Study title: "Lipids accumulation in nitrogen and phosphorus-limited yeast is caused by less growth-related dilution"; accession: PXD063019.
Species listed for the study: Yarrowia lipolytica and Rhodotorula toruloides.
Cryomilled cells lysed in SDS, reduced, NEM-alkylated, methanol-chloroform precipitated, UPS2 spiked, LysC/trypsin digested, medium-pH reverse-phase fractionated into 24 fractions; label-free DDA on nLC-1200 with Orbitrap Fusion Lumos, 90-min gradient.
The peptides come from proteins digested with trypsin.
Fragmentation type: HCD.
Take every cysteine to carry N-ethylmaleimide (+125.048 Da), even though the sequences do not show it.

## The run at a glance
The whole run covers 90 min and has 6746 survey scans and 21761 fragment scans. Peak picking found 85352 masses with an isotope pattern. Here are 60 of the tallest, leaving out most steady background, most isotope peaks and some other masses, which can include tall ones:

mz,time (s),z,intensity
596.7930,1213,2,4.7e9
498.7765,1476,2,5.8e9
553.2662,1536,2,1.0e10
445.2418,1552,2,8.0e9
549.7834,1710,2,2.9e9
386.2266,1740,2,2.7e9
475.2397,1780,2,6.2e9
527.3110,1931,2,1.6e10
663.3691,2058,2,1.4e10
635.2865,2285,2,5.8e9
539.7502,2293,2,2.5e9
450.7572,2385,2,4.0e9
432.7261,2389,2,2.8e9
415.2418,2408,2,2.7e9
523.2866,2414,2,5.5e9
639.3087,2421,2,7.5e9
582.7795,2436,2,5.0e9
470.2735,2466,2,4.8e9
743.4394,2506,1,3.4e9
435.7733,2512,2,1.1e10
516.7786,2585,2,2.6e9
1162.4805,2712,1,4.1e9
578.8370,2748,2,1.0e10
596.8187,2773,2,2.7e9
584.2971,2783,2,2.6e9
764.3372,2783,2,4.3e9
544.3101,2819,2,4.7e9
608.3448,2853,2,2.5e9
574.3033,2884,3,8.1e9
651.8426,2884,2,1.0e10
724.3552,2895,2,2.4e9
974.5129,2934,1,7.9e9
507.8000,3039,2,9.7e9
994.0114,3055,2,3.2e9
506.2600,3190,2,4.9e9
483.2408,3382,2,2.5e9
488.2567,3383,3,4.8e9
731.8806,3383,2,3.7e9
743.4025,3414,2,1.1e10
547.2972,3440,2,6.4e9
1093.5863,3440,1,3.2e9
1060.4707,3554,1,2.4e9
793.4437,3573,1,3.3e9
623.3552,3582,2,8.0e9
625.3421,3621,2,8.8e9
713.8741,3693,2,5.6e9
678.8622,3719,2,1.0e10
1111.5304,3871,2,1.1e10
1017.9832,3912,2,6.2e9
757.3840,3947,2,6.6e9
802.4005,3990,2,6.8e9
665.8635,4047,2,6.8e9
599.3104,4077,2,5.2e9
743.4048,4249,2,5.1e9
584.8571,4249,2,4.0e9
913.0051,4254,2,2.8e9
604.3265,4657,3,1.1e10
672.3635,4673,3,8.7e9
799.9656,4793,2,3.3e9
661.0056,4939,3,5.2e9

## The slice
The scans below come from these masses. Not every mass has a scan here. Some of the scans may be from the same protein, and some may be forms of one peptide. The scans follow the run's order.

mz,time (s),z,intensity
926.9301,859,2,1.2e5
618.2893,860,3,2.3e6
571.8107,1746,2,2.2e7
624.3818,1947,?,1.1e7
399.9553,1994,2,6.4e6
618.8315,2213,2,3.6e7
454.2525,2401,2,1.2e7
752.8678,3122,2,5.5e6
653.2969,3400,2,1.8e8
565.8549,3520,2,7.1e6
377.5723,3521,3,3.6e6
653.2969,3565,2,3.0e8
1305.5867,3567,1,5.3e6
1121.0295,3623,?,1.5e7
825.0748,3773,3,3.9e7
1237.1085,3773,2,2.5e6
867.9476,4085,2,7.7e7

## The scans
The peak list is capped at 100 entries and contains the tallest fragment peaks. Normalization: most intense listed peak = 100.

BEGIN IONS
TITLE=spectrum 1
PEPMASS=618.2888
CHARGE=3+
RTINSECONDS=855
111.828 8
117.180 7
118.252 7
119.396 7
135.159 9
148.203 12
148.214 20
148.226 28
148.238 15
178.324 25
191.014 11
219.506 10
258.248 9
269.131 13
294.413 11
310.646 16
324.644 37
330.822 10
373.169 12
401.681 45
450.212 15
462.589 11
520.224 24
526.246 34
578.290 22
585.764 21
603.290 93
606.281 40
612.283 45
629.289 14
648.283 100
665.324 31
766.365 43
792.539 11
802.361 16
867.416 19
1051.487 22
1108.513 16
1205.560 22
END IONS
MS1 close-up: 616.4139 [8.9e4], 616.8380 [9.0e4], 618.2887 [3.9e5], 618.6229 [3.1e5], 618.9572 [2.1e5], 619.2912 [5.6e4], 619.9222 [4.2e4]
Suggested sequence: (-17.03)-QRDHQPGPSTTSTSSGAR
Assignment confidence: almost certain
Alternatives: none close
Peak identities: b(5)^2 (324.64) | b(6)^2 (373.17) | b(7)^2 (401.68) | b(8)^2 (450.21) | b(4) (520.22) | y(11)^2 (526.25) | y(6) (578.29) | b(11)-H2O^2 (585.76) | y(13)^2 (603.29) | parent-H2O^3 (612.28) | b(12)-H2O^2 (629.29) | b(5) (648.28) | y(7) (665.32) | y(8) (766.37) | b(7) (802.36) | y(9) (867.42) | y(11) (1051.49) | y(12) (1108.51) | y(13) (1205.56)

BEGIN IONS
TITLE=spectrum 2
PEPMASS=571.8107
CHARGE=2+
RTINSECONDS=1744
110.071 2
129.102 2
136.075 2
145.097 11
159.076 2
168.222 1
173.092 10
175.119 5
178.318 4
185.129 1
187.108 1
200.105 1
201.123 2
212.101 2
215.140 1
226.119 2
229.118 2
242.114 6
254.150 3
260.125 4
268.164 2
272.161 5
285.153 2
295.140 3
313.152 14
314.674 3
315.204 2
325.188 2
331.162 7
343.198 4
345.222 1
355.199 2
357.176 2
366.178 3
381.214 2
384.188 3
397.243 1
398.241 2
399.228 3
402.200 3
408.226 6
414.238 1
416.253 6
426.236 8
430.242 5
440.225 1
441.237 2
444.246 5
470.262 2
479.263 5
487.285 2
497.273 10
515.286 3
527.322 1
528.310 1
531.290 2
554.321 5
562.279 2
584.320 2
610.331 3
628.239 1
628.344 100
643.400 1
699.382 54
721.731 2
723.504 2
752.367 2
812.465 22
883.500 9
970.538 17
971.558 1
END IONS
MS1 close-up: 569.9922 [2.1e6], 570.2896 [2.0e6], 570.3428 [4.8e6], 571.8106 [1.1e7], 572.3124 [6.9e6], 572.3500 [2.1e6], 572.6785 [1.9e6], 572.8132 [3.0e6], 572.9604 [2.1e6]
Suggested sequence: TASALAPTPASR
Assignment confidence: almost certain
Alternatives: none close
Peak identities: a(2) (145.10) | internal-AS (159.08) | b(2) (173.09) | y(1) (175.12) | internal-AL (185.13) | b(3)-H2O (242.11) | internal-SAL-H2O (254.15) | b(3) (260.13) | internal-SAL (272.16) | b(4)-H2O (313.15) | y(6)^2 (314.67) | b(4) (331.16) | internal-ASAL (343.20) | internal-TPAS (357.18) | a(5) (416.25) | b(5)-H2O (426.24) | y(4) (430.24) | b(5) (444.25) | b(6)-H2O (497.27) | b(6) (515.29) | y(5) (531.29) | y(6)-H2O (610.33) | y(6) (628.34) | y(7) (699.38) | y(8) (812.47) | y(9) (883.50) | y(10) (970.54)

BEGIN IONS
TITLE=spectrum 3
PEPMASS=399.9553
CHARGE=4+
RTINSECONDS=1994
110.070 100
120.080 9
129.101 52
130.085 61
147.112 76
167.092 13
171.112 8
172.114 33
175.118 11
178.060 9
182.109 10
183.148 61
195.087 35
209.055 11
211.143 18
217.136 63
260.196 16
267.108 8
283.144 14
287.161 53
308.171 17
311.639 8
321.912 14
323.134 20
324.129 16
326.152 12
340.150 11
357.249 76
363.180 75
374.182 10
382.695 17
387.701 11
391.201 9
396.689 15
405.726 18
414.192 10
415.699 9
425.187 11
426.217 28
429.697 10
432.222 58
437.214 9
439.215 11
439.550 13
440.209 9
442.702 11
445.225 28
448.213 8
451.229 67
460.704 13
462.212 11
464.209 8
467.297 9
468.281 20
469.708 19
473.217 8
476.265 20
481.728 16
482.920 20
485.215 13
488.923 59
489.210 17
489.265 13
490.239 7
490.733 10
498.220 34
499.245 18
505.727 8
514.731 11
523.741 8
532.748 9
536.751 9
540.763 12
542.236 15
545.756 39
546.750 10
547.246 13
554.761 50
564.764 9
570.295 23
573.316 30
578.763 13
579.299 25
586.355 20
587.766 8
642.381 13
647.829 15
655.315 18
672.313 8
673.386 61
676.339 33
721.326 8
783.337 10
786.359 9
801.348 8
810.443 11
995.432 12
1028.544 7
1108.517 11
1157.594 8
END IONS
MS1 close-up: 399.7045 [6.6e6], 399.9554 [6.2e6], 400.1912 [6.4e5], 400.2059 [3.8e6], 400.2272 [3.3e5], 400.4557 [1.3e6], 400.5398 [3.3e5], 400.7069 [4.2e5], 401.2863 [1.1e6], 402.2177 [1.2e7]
Suggested sequence: MLGHEFAHSTQPIK picked at isotope +1
Assignment confidence: almost certain
Alternatives: none close
Peak identities: Imm-H (110.07) | Imm-F (120.08) | y(1)-H2O (129.10) | y(1)-NH3 (130.09) | y(1) (147.11) | internal-GH-CO (167.09) | internal-LG (171.11) | internal-PI-CO (183.15) | internal-GH (195.09) | internal-PI (211.14) | a(2) (217.14) | y(2) (260.20) | internal-HE (267.11) | internal-LGH (308.17) | internal-GHE (324.13) | y(3) (357.25) | y(7)^2 (405.73) | y(11)^3 (432.22) | internal-LGHE (437.21) | b(4) (439.22) | y(12)^3 (451.23) | b(8)^2 (462.21) | y(4)-H2O (467.30) | y(4)-NH3 (468.28) | internal-HEFA (485.22) | y(13)^3 (488.92) | b(9)^2 (505.73) | b(10)-H2O^2 (547.25) | y(10)-H2O^2 (570.30) | y(10)^2 (579.30) | y(5) (586.36) | y(11)^2 (647.83) | y(6) (673.39) | y(12)^2 (676.34) | b(7) (786.36) | y(7) (810.44) | y(9) (1028.54) | y(10) (1157.59)

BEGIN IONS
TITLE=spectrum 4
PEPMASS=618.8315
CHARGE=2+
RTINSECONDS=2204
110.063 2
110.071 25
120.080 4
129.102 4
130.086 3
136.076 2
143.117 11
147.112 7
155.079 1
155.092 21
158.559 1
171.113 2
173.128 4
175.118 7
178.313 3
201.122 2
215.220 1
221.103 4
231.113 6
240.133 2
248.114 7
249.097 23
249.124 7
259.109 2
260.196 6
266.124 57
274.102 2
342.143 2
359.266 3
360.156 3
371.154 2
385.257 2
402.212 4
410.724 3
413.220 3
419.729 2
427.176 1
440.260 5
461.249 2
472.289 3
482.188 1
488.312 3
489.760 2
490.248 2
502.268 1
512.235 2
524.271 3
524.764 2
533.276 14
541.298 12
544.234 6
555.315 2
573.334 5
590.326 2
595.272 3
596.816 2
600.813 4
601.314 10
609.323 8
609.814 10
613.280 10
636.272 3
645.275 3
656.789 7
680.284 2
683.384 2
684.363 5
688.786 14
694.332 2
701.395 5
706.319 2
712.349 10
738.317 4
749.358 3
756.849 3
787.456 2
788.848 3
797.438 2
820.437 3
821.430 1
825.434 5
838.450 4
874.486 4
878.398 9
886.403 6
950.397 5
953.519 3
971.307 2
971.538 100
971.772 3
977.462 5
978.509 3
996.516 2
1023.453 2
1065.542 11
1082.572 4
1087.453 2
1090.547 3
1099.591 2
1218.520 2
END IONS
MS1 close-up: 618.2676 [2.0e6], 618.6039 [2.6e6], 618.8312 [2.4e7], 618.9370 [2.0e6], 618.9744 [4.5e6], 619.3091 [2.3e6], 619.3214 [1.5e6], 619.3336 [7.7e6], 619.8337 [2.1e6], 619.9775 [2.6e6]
Suggested sequence: HQPSGELEVLK
Assignment confidence: almost certain
Alternatives: none close
Peak identities: Imm-H (110.07) | y(1)-H2O (129.10) | y(1)-NH3 (130.09) | y(1) (147.11) | b(2)-H2O (248.11) | b(2)-NH3 (249.10) | y(2) (260.20) | b(2) (266.12) | internal-SGE (274.10) | y(3) (359.27) | internal-PSGE (371.15) | y(4) (488.31) | y(10)-H2O^2 (541.30) | internal-PSGELE (613.28) | b(6) (636.27) | b(7) (749.36) | y(7) (787.46) | y(8) (874.49) | b(8) (878.40) | y(9)-H2O (953.52) | y(9) (971.54) | b(9) (977.46) | y(10)-NH3 (1082.57) | b(10) (1090.55) | y(10) (1099.59)

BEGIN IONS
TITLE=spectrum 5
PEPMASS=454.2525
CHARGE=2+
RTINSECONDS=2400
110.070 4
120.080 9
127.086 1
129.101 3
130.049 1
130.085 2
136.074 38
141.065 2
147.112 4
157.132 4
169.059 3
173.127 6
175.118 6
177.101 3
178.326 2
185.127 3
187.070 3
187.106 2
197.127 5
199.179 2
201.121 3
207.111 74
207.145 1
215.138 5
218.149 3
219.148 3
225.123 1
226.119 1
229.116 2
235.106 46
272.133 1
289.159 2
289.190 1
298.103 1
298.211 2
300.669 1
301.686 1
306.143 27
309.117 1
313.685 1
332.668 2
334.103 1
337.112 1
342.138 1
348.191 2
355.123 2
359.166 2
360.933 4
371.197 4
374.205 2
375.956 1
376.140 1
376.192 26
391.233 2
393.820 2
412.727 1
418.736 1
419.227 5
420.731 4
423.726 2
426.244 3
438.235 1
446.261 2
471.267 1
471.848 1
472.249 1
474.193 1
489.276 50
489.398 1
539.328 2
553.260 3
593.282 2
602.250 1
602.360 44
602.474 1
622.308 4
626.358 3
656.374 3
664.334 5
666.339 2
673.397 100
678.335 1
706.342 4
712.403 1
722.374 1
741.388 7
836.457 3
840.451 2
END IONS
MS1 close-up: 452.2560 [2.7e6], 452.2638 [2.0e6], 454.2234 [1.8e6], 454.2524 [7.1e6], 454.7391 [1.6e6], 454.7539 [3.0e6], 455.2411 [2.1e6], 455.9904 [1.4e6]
Suggested sequence: AYALLSNR
Assignment confidence: almost certain
Alternatives: none close
Peak identities: Imm-Y (136.07) | internal-AL-CO (157.13) | internal-LS-CO (173.13) | y(1) (175.12) | internal-AL (185.13) | internal-LS (201.12) | a(2) (207.11) | b(2) (235.11) | y(2)-NH3 (272.13) | y(2) (289.16) | internal-ALL (298.21) | y(5)^2 (301.69) | b(3) (306.14) | internal-YAL (348.19) | y(3)-NH3 (359.17) | y(3) (376.19) | a(4) (391.23) | y(7)^2 (418.74) | b(4) (419.23) | y(4)-H2O (471.27) | y(4)-NH3 (472.25) | y(4) (489.28) | y(5) (602.36) | y(6)-NH3 (656.37) | y(6) (673.40) | y(7) (836.46)
Probably mixed in: EGEGFVDSIHAAK (3+, m/z 453.89): y(1) (147.11) | b(2) (187.07) | y(2) (218.15) | y(4) (426.24) | y(5) (539.33) | y(6) (626.36) | y(7) (741.39) | y(8) (840.45)

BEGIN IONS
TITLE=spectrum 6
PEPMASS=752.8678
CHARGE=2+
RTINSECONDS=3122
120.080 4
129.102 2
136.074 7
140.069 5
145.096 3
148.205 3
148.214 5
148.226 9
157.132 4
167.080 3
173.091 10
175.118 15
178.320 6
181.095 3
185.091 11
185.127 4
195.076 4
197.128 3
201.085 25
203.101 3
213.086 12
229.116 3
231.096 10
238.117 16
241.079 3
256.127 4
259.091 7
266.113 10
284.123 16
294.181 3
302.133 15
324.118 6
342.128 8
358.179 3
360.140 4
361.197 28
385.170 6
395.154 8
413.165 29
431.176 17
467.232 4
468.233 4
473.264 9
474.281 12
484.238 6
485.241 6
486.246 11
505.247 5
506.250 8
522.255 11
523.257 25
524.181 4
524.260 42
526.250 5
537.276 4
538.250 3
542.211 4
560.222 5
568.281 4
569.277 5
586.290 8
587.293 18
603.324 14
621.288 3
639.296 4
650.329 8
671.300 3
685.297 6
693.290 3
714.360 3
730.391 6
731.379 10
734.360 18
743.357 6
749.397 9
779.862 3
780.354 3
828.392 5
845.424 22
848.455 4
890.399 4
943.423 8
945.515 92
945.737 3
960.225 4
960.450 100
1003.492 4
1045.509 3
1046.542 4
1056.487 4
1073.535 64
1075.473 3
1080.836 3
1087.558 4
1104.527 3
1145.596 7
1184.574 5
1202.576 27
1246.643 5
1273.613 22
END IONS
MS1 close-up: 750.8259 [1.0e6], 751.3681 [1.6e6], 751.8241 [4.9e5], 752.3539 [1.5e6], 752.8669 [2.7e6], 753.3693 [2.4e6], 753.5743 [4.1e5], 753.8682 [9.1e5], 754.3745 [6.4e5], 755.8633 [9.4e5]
Suggested sequence: EETAEPVVSVAMSR
Assignment confidence: almost certain
Alternatives: none close
Peak identities: y(1) (175.12) | a(2) (231.10) | b(2)-H2O (241.08) | b(2) (259.09) | internal-ETA-H2O (284.12) | internal-ETA (302.13) | b(3)-H2O (342.13) | b(3) (360.14) | b(4)-H2O (413.17) | b(4) (431.18) | y(9)^2 (473.26) | b(5)-H2O (542.21) | b(5) (560.22) | y(6) (650.33) | y(7)-H2O (731.38) | y(7) (749.40) | y(8) (848.46) | y(9) (945.52) | y(11) (1145.60) | y(12) (1246.64)

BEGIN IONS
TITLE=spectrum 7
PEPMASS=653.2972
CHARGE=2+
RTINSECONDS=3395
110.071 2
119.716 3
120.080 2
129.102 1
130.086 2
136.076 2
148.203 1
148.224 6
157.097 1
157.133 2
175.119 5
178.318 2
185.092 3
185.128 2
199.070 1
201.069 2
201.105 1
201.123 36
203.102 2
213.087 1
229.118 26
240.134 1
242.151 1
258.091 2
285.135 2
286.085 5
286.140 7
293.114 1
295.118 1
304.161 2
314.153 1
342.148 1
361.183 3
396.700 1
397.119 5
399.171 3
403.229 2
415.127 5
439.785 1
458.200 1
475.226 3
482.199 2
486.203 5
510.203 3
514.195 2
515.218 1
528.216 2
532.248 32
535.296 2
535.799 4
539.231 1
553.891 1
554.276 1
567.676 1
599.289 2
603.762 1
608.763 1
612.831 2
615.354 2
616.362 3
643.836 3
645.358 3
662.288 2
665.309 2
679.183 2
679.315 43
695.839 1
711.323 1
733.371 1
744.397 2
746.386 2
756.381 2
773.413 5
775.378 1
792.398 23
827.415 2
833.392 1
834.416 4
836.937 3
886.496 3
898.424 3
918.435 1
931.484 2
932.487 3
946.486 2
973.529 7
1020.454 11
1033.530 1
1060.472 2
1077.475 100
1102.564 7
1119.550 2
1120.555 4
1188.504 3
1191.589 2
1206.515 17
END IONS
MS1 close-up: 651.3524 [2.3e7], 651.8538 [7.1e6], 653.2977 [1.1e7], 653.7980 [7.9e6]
Suggested sequence: VEGCLFGNGER
Assignment confidence: almost certain
Alternatives: none close
Peak identities: Imm-F (120.08) | y(1) (175.12) | a(2) (201.12) | b(2) (229.12) | internal-GC-CO (258.09) | internal-GC (286.09) | b(3) (286.14) | y(2) (304.16) | internal-CL-CO (314.15) | internal-CL (342.15) | y(3) (361.18) | y(7)^2 (396.70) | internal-EGC-H2O (397.12) | internal-GCL (399.17) | internal-EGC (415.13) | y(4)-NH3 (458.20) | y(4) (475.23) | a(4) (486.20) | b(4) (514.20) | y(5)-NH3 (515.22) | y(5) (532.25) | y(10)^2 (603.76) | y(6)-NH3 (662.29) | y(6) (679.32) | y(7)-NH3 (775.38) | y(7) (792.40) | y(8) (1020.45) | y(9) (1077.48) | y(10)-H2O (1188.50) | y(10) (1206.52)

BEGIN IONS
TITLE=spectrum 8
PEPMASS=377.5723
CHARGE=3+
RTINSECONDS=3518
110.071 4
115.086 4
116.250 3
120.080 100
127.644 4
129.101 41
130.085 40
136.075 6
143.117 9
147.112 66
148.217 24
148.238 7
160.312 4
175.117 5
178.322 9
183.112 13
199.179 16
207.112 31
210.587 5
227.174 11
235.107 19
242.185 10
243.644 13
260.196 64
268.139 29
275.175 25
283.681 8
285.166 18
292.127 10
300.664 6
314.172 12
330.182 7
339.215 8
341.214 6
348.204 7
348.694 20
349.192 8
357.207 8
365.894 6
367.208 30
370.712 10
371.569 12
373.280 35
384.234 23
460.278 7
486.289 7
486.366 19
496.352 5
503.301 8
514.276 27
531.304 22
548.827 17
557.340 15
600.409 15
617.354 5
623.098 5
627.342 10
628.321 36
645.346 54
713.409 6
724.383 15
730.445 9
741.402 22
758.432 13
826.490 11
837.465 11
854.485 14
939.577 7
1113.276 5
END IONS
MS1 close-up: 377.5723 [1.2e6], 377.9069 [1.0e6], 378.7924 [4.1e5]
Suggested sequence: QRVFNLLLK
Assignment confidence: almost certain
Alternatives: none close
Peak identities: Imm-F (120.08) | y(1)-H2O (129.10) | y(1)-NH3 (130.09) | y(1) (147.11) | internal-LL-CO (199.18) | internal-LL (227.17) | y(2)-H2O (242.19) | y(2) (260.20) | b(2)-NH3 (268.14) | b(2) (285.17) | b(5)-H2O^2 (314.17) | b(3)-NH3 (367.21) | b(6)-H2O^2 (370.71) | parent-H2O^3 (371.57) | y(3) (373.28) | b(3) (384.23) | y(4) (486.37) | b(4)-NH3 (514.28) | b(4) (531.30) | y(5) (600.41) | a(5) (617.35) | b(5)-H2O (627.34) | b(5)-NH3 (628.32) | b(5) (645.35) | y(6)-NH3 (730.45) | b(6)-NH3 (741.40) | b(6) (758.43) | b(7)-NH3 (854.49)

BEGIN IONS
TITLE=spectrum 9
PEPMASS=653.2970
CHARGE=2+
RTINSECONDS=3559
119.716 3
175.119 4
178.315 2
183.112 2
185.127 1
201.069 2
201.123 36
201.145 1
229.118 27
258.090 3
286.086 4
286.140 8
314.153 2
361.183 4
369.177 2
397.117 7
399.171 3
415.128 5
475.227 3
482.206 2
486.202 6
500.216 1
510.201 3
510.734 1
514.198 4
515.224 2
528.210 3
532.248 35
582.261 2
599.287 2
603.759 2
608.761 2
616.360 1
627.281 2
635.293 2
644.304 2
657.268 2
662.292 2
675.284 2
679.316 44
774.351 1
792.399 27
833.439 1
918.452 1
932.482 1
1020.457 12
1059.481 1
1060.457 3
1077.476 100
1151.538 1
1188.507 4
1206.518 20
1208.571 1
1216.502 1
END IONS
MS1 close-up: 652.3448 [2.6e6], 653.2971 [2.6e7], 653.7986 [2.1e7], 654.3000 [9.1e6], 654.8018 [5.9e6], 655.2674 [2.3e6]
Same precursor as scan 7, but 3 min later. Recurring here: scan 7's y(4), y(5), y(6), y(7), y(8), y(9), y(10) and y(10)^2.
Suggested sequence: VEGCLFGNGER
Assignment confidence: almost certain
Alternatives: none close
Peak identities: y(1) (175.12) | a(2) (201.12) | b(2) (229.12) | internal-GC-CO (258.09) | internal-GC (286.09) | b(3) (286.14) | y(3) (361.18) | internal-EGC-H2O (397.12) | internal-GCL (399.17) | internal-EGC (415.13) | y(4) (475.23) | a(4) (486.20) | y(8)^2 (510.73) | b(4) (514.20) | y(5)-NH3 (515.22) | internal-EGCL (528.21) | y(5) (532.25) | a(5) (599.29) | y(10)^2 (603.76) | b(5) (627.28) | y(6)-NH3 (662.29) | y(6) (679.32) | b(6) (774.35) | y(7) (792.40) | y(8) (1020.46) | y(9)-NH3 (1060.46) | y(9) (1077.48) | y(10)-H2O (1188.51) | y(10) (1206.52)

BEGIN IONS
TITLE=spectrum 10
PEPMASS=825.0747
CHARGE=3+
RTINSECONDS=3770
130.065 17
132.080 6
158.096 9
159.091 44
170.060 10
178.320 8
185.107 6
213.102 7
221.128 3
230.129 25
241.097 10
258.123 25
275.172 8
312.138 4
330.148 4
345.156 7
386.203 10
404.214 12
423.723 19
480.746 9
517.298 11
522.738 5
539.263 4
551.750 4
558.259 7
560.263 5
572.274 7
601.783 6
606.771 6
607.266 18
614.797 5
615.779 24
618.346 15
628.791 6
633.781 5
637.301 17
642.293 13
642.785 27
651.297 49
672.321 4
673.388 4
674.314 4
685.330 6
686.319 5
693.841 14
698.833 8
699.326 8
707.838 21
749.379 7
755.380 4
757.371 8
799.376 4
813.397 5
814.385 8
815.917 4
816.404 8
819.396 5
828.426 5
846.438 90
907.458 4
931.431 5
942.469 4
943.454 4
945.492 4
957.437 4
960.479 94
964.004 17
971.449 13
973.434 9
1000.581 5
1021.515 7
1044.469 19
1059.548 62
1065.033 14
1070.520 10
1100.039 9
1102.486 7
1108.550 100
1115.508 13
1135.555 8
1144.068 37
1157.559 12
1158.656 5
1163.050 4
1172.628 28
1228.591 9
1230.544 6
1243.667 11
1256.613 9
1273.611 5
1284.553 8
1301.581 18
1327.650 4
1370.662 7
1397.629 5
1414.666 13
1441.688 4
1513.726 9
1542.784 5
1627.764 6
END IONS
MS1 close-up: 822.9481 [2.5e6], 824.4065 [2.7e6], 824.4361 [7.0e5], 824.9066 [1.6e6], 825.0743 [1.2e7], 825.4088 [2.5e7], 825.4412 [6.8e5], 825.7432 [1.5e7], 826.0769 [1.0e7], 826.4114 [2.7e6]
Suggested sequence: WASSDLRDGNQALVNPMTIEQK
Assignment confidence: almost certain
Alternatives: none close
Peak identities: Imm-W (159.09) | a(2) (230.13) | b(2) (258.12) | y(2) (275.17) | internal-PMT-H2O (312.14) | internal-PMT (330.15) | b(3) (345.16) | y(3)-H2O (386.20) | y(3) (404.21) | y(7)^2 (423.72) | y(8)^2 (480.75) | y(4) (517.30) | b(10)^2 (551.75) | internal-PMTIE (572.27) | b(11)-H2O^2 (606.77) | b(11)-NH3^2 (607.27) | b(11)^2 (615.78) | y(5) (618.35) | b(6)-H2O (642.29) | b(12)-NH3^2 (642.79) | b(12)^2 (651.30) | b(13)-H2O^2 (698.83) | b(13)-NH3^2 (699.33) | b(13)^2 (707.84) | y(6) (749.38) | b(14)^2 (757.37) | b(7)-NH3 (799.38) | b(15)^2 (814.39) | b(7) (816.40) | parent-NH3^3 (819.40) | y(7)-H2O (828.43) | y(7) (846.44) | y(16)^2 (907.46) | b(8) (931.43) | y(8)-H2O (942.47) | y(8)-NH3 (943.45) | y(8) (960.48) | y(17)^2 (964.00) | y(18)^2 (1021.52) | y(9) (1059.55) | y(19)^2 (1065.03) | b(20)^2 (1100.04) | b(10) (1102.49) | y(20)^2 (1108.55) | y(21)-NH3^2 (1135.56) | y(21)^2 (1144.07) | y(10) (1172.63) | b(11) (1230.54) | y(11) (1243.67) | b(12)-NH3 (1284.55) | b(12) (1301.58) | b(13)-NH3 (1397.63) | b(13) (1414.67) | b(14) (1513.73) | y(14) (1542.78) | b(15) (1627.76)

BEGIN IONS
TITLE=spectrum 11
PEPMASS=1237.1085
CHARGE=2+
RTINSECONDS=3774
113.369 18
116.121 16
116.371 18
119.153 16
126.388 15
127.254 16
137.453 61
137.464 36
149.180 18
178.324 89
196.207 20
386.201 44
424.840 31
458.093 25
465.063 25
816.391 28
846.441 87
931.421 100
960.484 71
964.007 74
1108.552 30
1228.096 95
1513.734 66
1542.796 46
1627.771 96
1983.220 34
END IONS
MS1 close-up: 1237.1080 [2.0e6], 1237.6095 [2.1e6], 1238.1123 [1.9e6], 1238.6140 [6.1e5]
The same neutral mass as scan 10, in a different charge state and at about the same time. Recurring here: that scan's b(8), b(14), b(15), y(7), y(8), y(14), y(17)^2 and y(20)^2.
Suggested sequence: WASSDLRDGNQALVNPMTIEQK
Assignment confidence: highly likely
Alternatives: none close
Peak identities: y(3)-H2O (386.20) | b(7) (816.39) | y(7) (846.44) | b(8) (931.42) | y(8) (960.48) | y(17)^2 (964.01) | y(20)^2 (1108.55) | parent-H2O^2 (1228.10) | b(14) (1513.73) | y(14) (1542.80) | b(15) (1627.77)

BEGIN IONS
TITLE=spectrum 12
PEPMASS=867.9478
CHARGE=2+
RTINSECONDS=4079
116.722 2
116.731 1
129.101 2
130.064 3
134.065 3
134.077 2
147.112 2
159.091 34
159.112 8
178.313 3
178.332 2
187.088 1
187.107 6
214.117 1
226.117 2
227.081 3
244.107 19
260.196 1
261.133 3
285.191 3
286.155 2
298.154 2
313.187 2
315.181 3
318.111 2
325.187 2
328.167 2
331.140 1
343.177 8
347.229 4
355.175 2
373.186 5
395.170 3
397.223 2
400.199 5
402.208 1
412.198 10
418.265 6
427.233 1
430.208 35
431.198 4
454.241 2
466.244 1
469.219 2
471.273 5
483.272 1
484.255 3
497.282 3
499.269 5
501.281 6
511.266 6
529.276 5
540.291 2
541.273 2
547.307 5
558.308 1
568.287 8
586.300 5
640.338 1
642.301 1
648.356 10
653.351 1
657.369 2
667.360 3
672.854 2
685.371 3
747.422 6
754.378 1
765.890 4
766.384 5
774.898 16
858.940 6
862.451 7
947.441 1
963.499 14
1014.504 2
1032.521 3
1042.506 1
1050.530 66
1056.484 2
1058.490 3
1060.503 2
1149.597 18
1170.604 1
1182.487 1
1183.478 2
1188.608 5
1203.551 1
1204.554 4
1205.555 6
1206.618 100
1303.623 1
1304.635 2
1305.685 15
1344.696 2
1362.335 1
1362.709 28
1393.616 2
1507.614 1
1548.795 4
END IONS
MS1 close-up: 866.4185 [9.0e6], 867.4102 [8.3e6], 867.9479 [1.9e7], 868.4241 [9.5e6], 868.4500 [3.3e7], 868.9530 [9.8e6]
Suggested sequence: SVWGVGVSTDVTEASLK
Assignment confidence: almost certain
Alternatives: none close
Peak identities: y(1)-H2O (129.10) | y(1) (147.11) | Imm-W (159.09) | a(2) (159.11) | b(2) (187.11) | internal-GVG (214.12) | internal-WG (244.11) | y(2) (260.20) | internal-VW (286.16) | internal-GVGV (313.19) | internal-VWG (343.18) | y(3) (347.23) | b(3)-H2O (355.18) | b(3) (373.19) | internal-WGVG (400.20) | b(4)-H2O (412.20) | y(4) (418.27) | b(4) (430.21) | a(5) (501.28) | b(5)-H2O (511.27) | b(5) (529.28) | y(5) (547.31) | b(6)-H2O (568.29) | b(6) (586.30) | y(6) (648.36) | y(13)^2 (653.35) | a(7) (657.37) | b(7)-H2O (667.36) | y(14)-H2O^2 (672.85) | b(7) (685.37) | y(7) (747.42) | y(15)-H2O^2 (765.89) | y(15)-NH3^2 (766.38) | y(15)^2 (774.90) | parent-H2O^2 (858.94) | y(8) (862.45) | y(9) (963.50) | y(10)-H2O (1032.52) | y(10) (1050.53) | y(11) (1149.60) | y(12) (1206.62) | y(13) (1305.69) | y(14)-H2O (1344.70) | y(14) (1362.71) | y(15) (1548.80)

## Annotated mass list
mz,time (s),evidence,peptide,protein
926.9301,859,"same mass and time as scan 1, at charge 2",(-17.03)-QRDHQPGPSTTSTSSGAR,Uncharacterized protein (A0A0K3C6W4)
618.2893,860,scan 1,(-17.03)-QRDHQPGPSTTSTSSGAR,Uncharacterized protein (A0A0K3C6W4)
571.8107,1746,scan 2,TASALAPTPASR,Uncharacterized protein (A0A0K3C6W4)
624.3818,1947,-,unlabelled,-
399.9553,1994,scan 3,MLGHEFAHSTQPIK picked at isotope +1,DNA-directed RNA polymerase subunit (A0A061B639)
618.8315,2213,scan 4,HQPSGELEVLK,Uncharacterized protein (A0A0K3C6W4)
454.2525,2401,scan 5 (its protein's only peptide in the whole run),AYALLSNR,Uncharacterized protein (A0A0K3CCB0) (rests on one peptide)
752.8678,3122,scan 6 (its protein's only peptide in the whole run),EETAEPVVSVAMSR,Uncharacterized protein (A0A0K3C995) (rests on one peptide)
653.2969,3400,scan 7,VEGCLFGNGER,2-isopropylmalate synthase (A0A0K3CHY4)
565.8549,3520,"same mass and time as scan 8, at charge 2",QRVFNLLLK,2-isopropylmalate synthase (A0A0K3CHY4)
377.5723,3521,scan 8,QRVFNLLLK,2-isopropylmalate synthase (A0A0K3CHY4)
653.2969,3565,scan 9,VEGCLFGNGER,2-isopropylmalate synthase (A0A0K3CHY4)
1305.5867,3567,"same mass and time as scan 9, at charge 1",VEGCLFGNGER,2-isopropylmalate synthase (A0A0K3CHY4)
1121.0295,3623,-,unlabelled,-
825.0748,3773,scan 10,WASSDLRDGNQALVNPMTIEQK,2-isopropylmalate synthase (A0A0K3CHY4)
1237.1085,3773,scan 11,WASSDLRDGNQALVNPMTIEQK,2-isopropylmalate synthase (A0A0K3CHY4)
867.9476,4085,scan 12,SVWGVGVSTDVTEASLK,2-isopropylmalate synthase (A0A0K3CHY4)

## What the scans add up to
- Scans 1, 2 and 4: 3 peptides of Uncharacterized protein (FGENESH: predicted gene_1.444, A0A0K3C6W4). These scans cover residues 9-26, 613-623 and 855-866 of its 1153 residues.
- Scans 7, 8, 9, 10, 11 and 12: 4 peptides of 2-isopropylmalate synthase (FGENESH: predicted gene_7.356, A0A0K3CHY4). These scans cover residues 60-90, 302-312 and 569-585 of its 614 residues.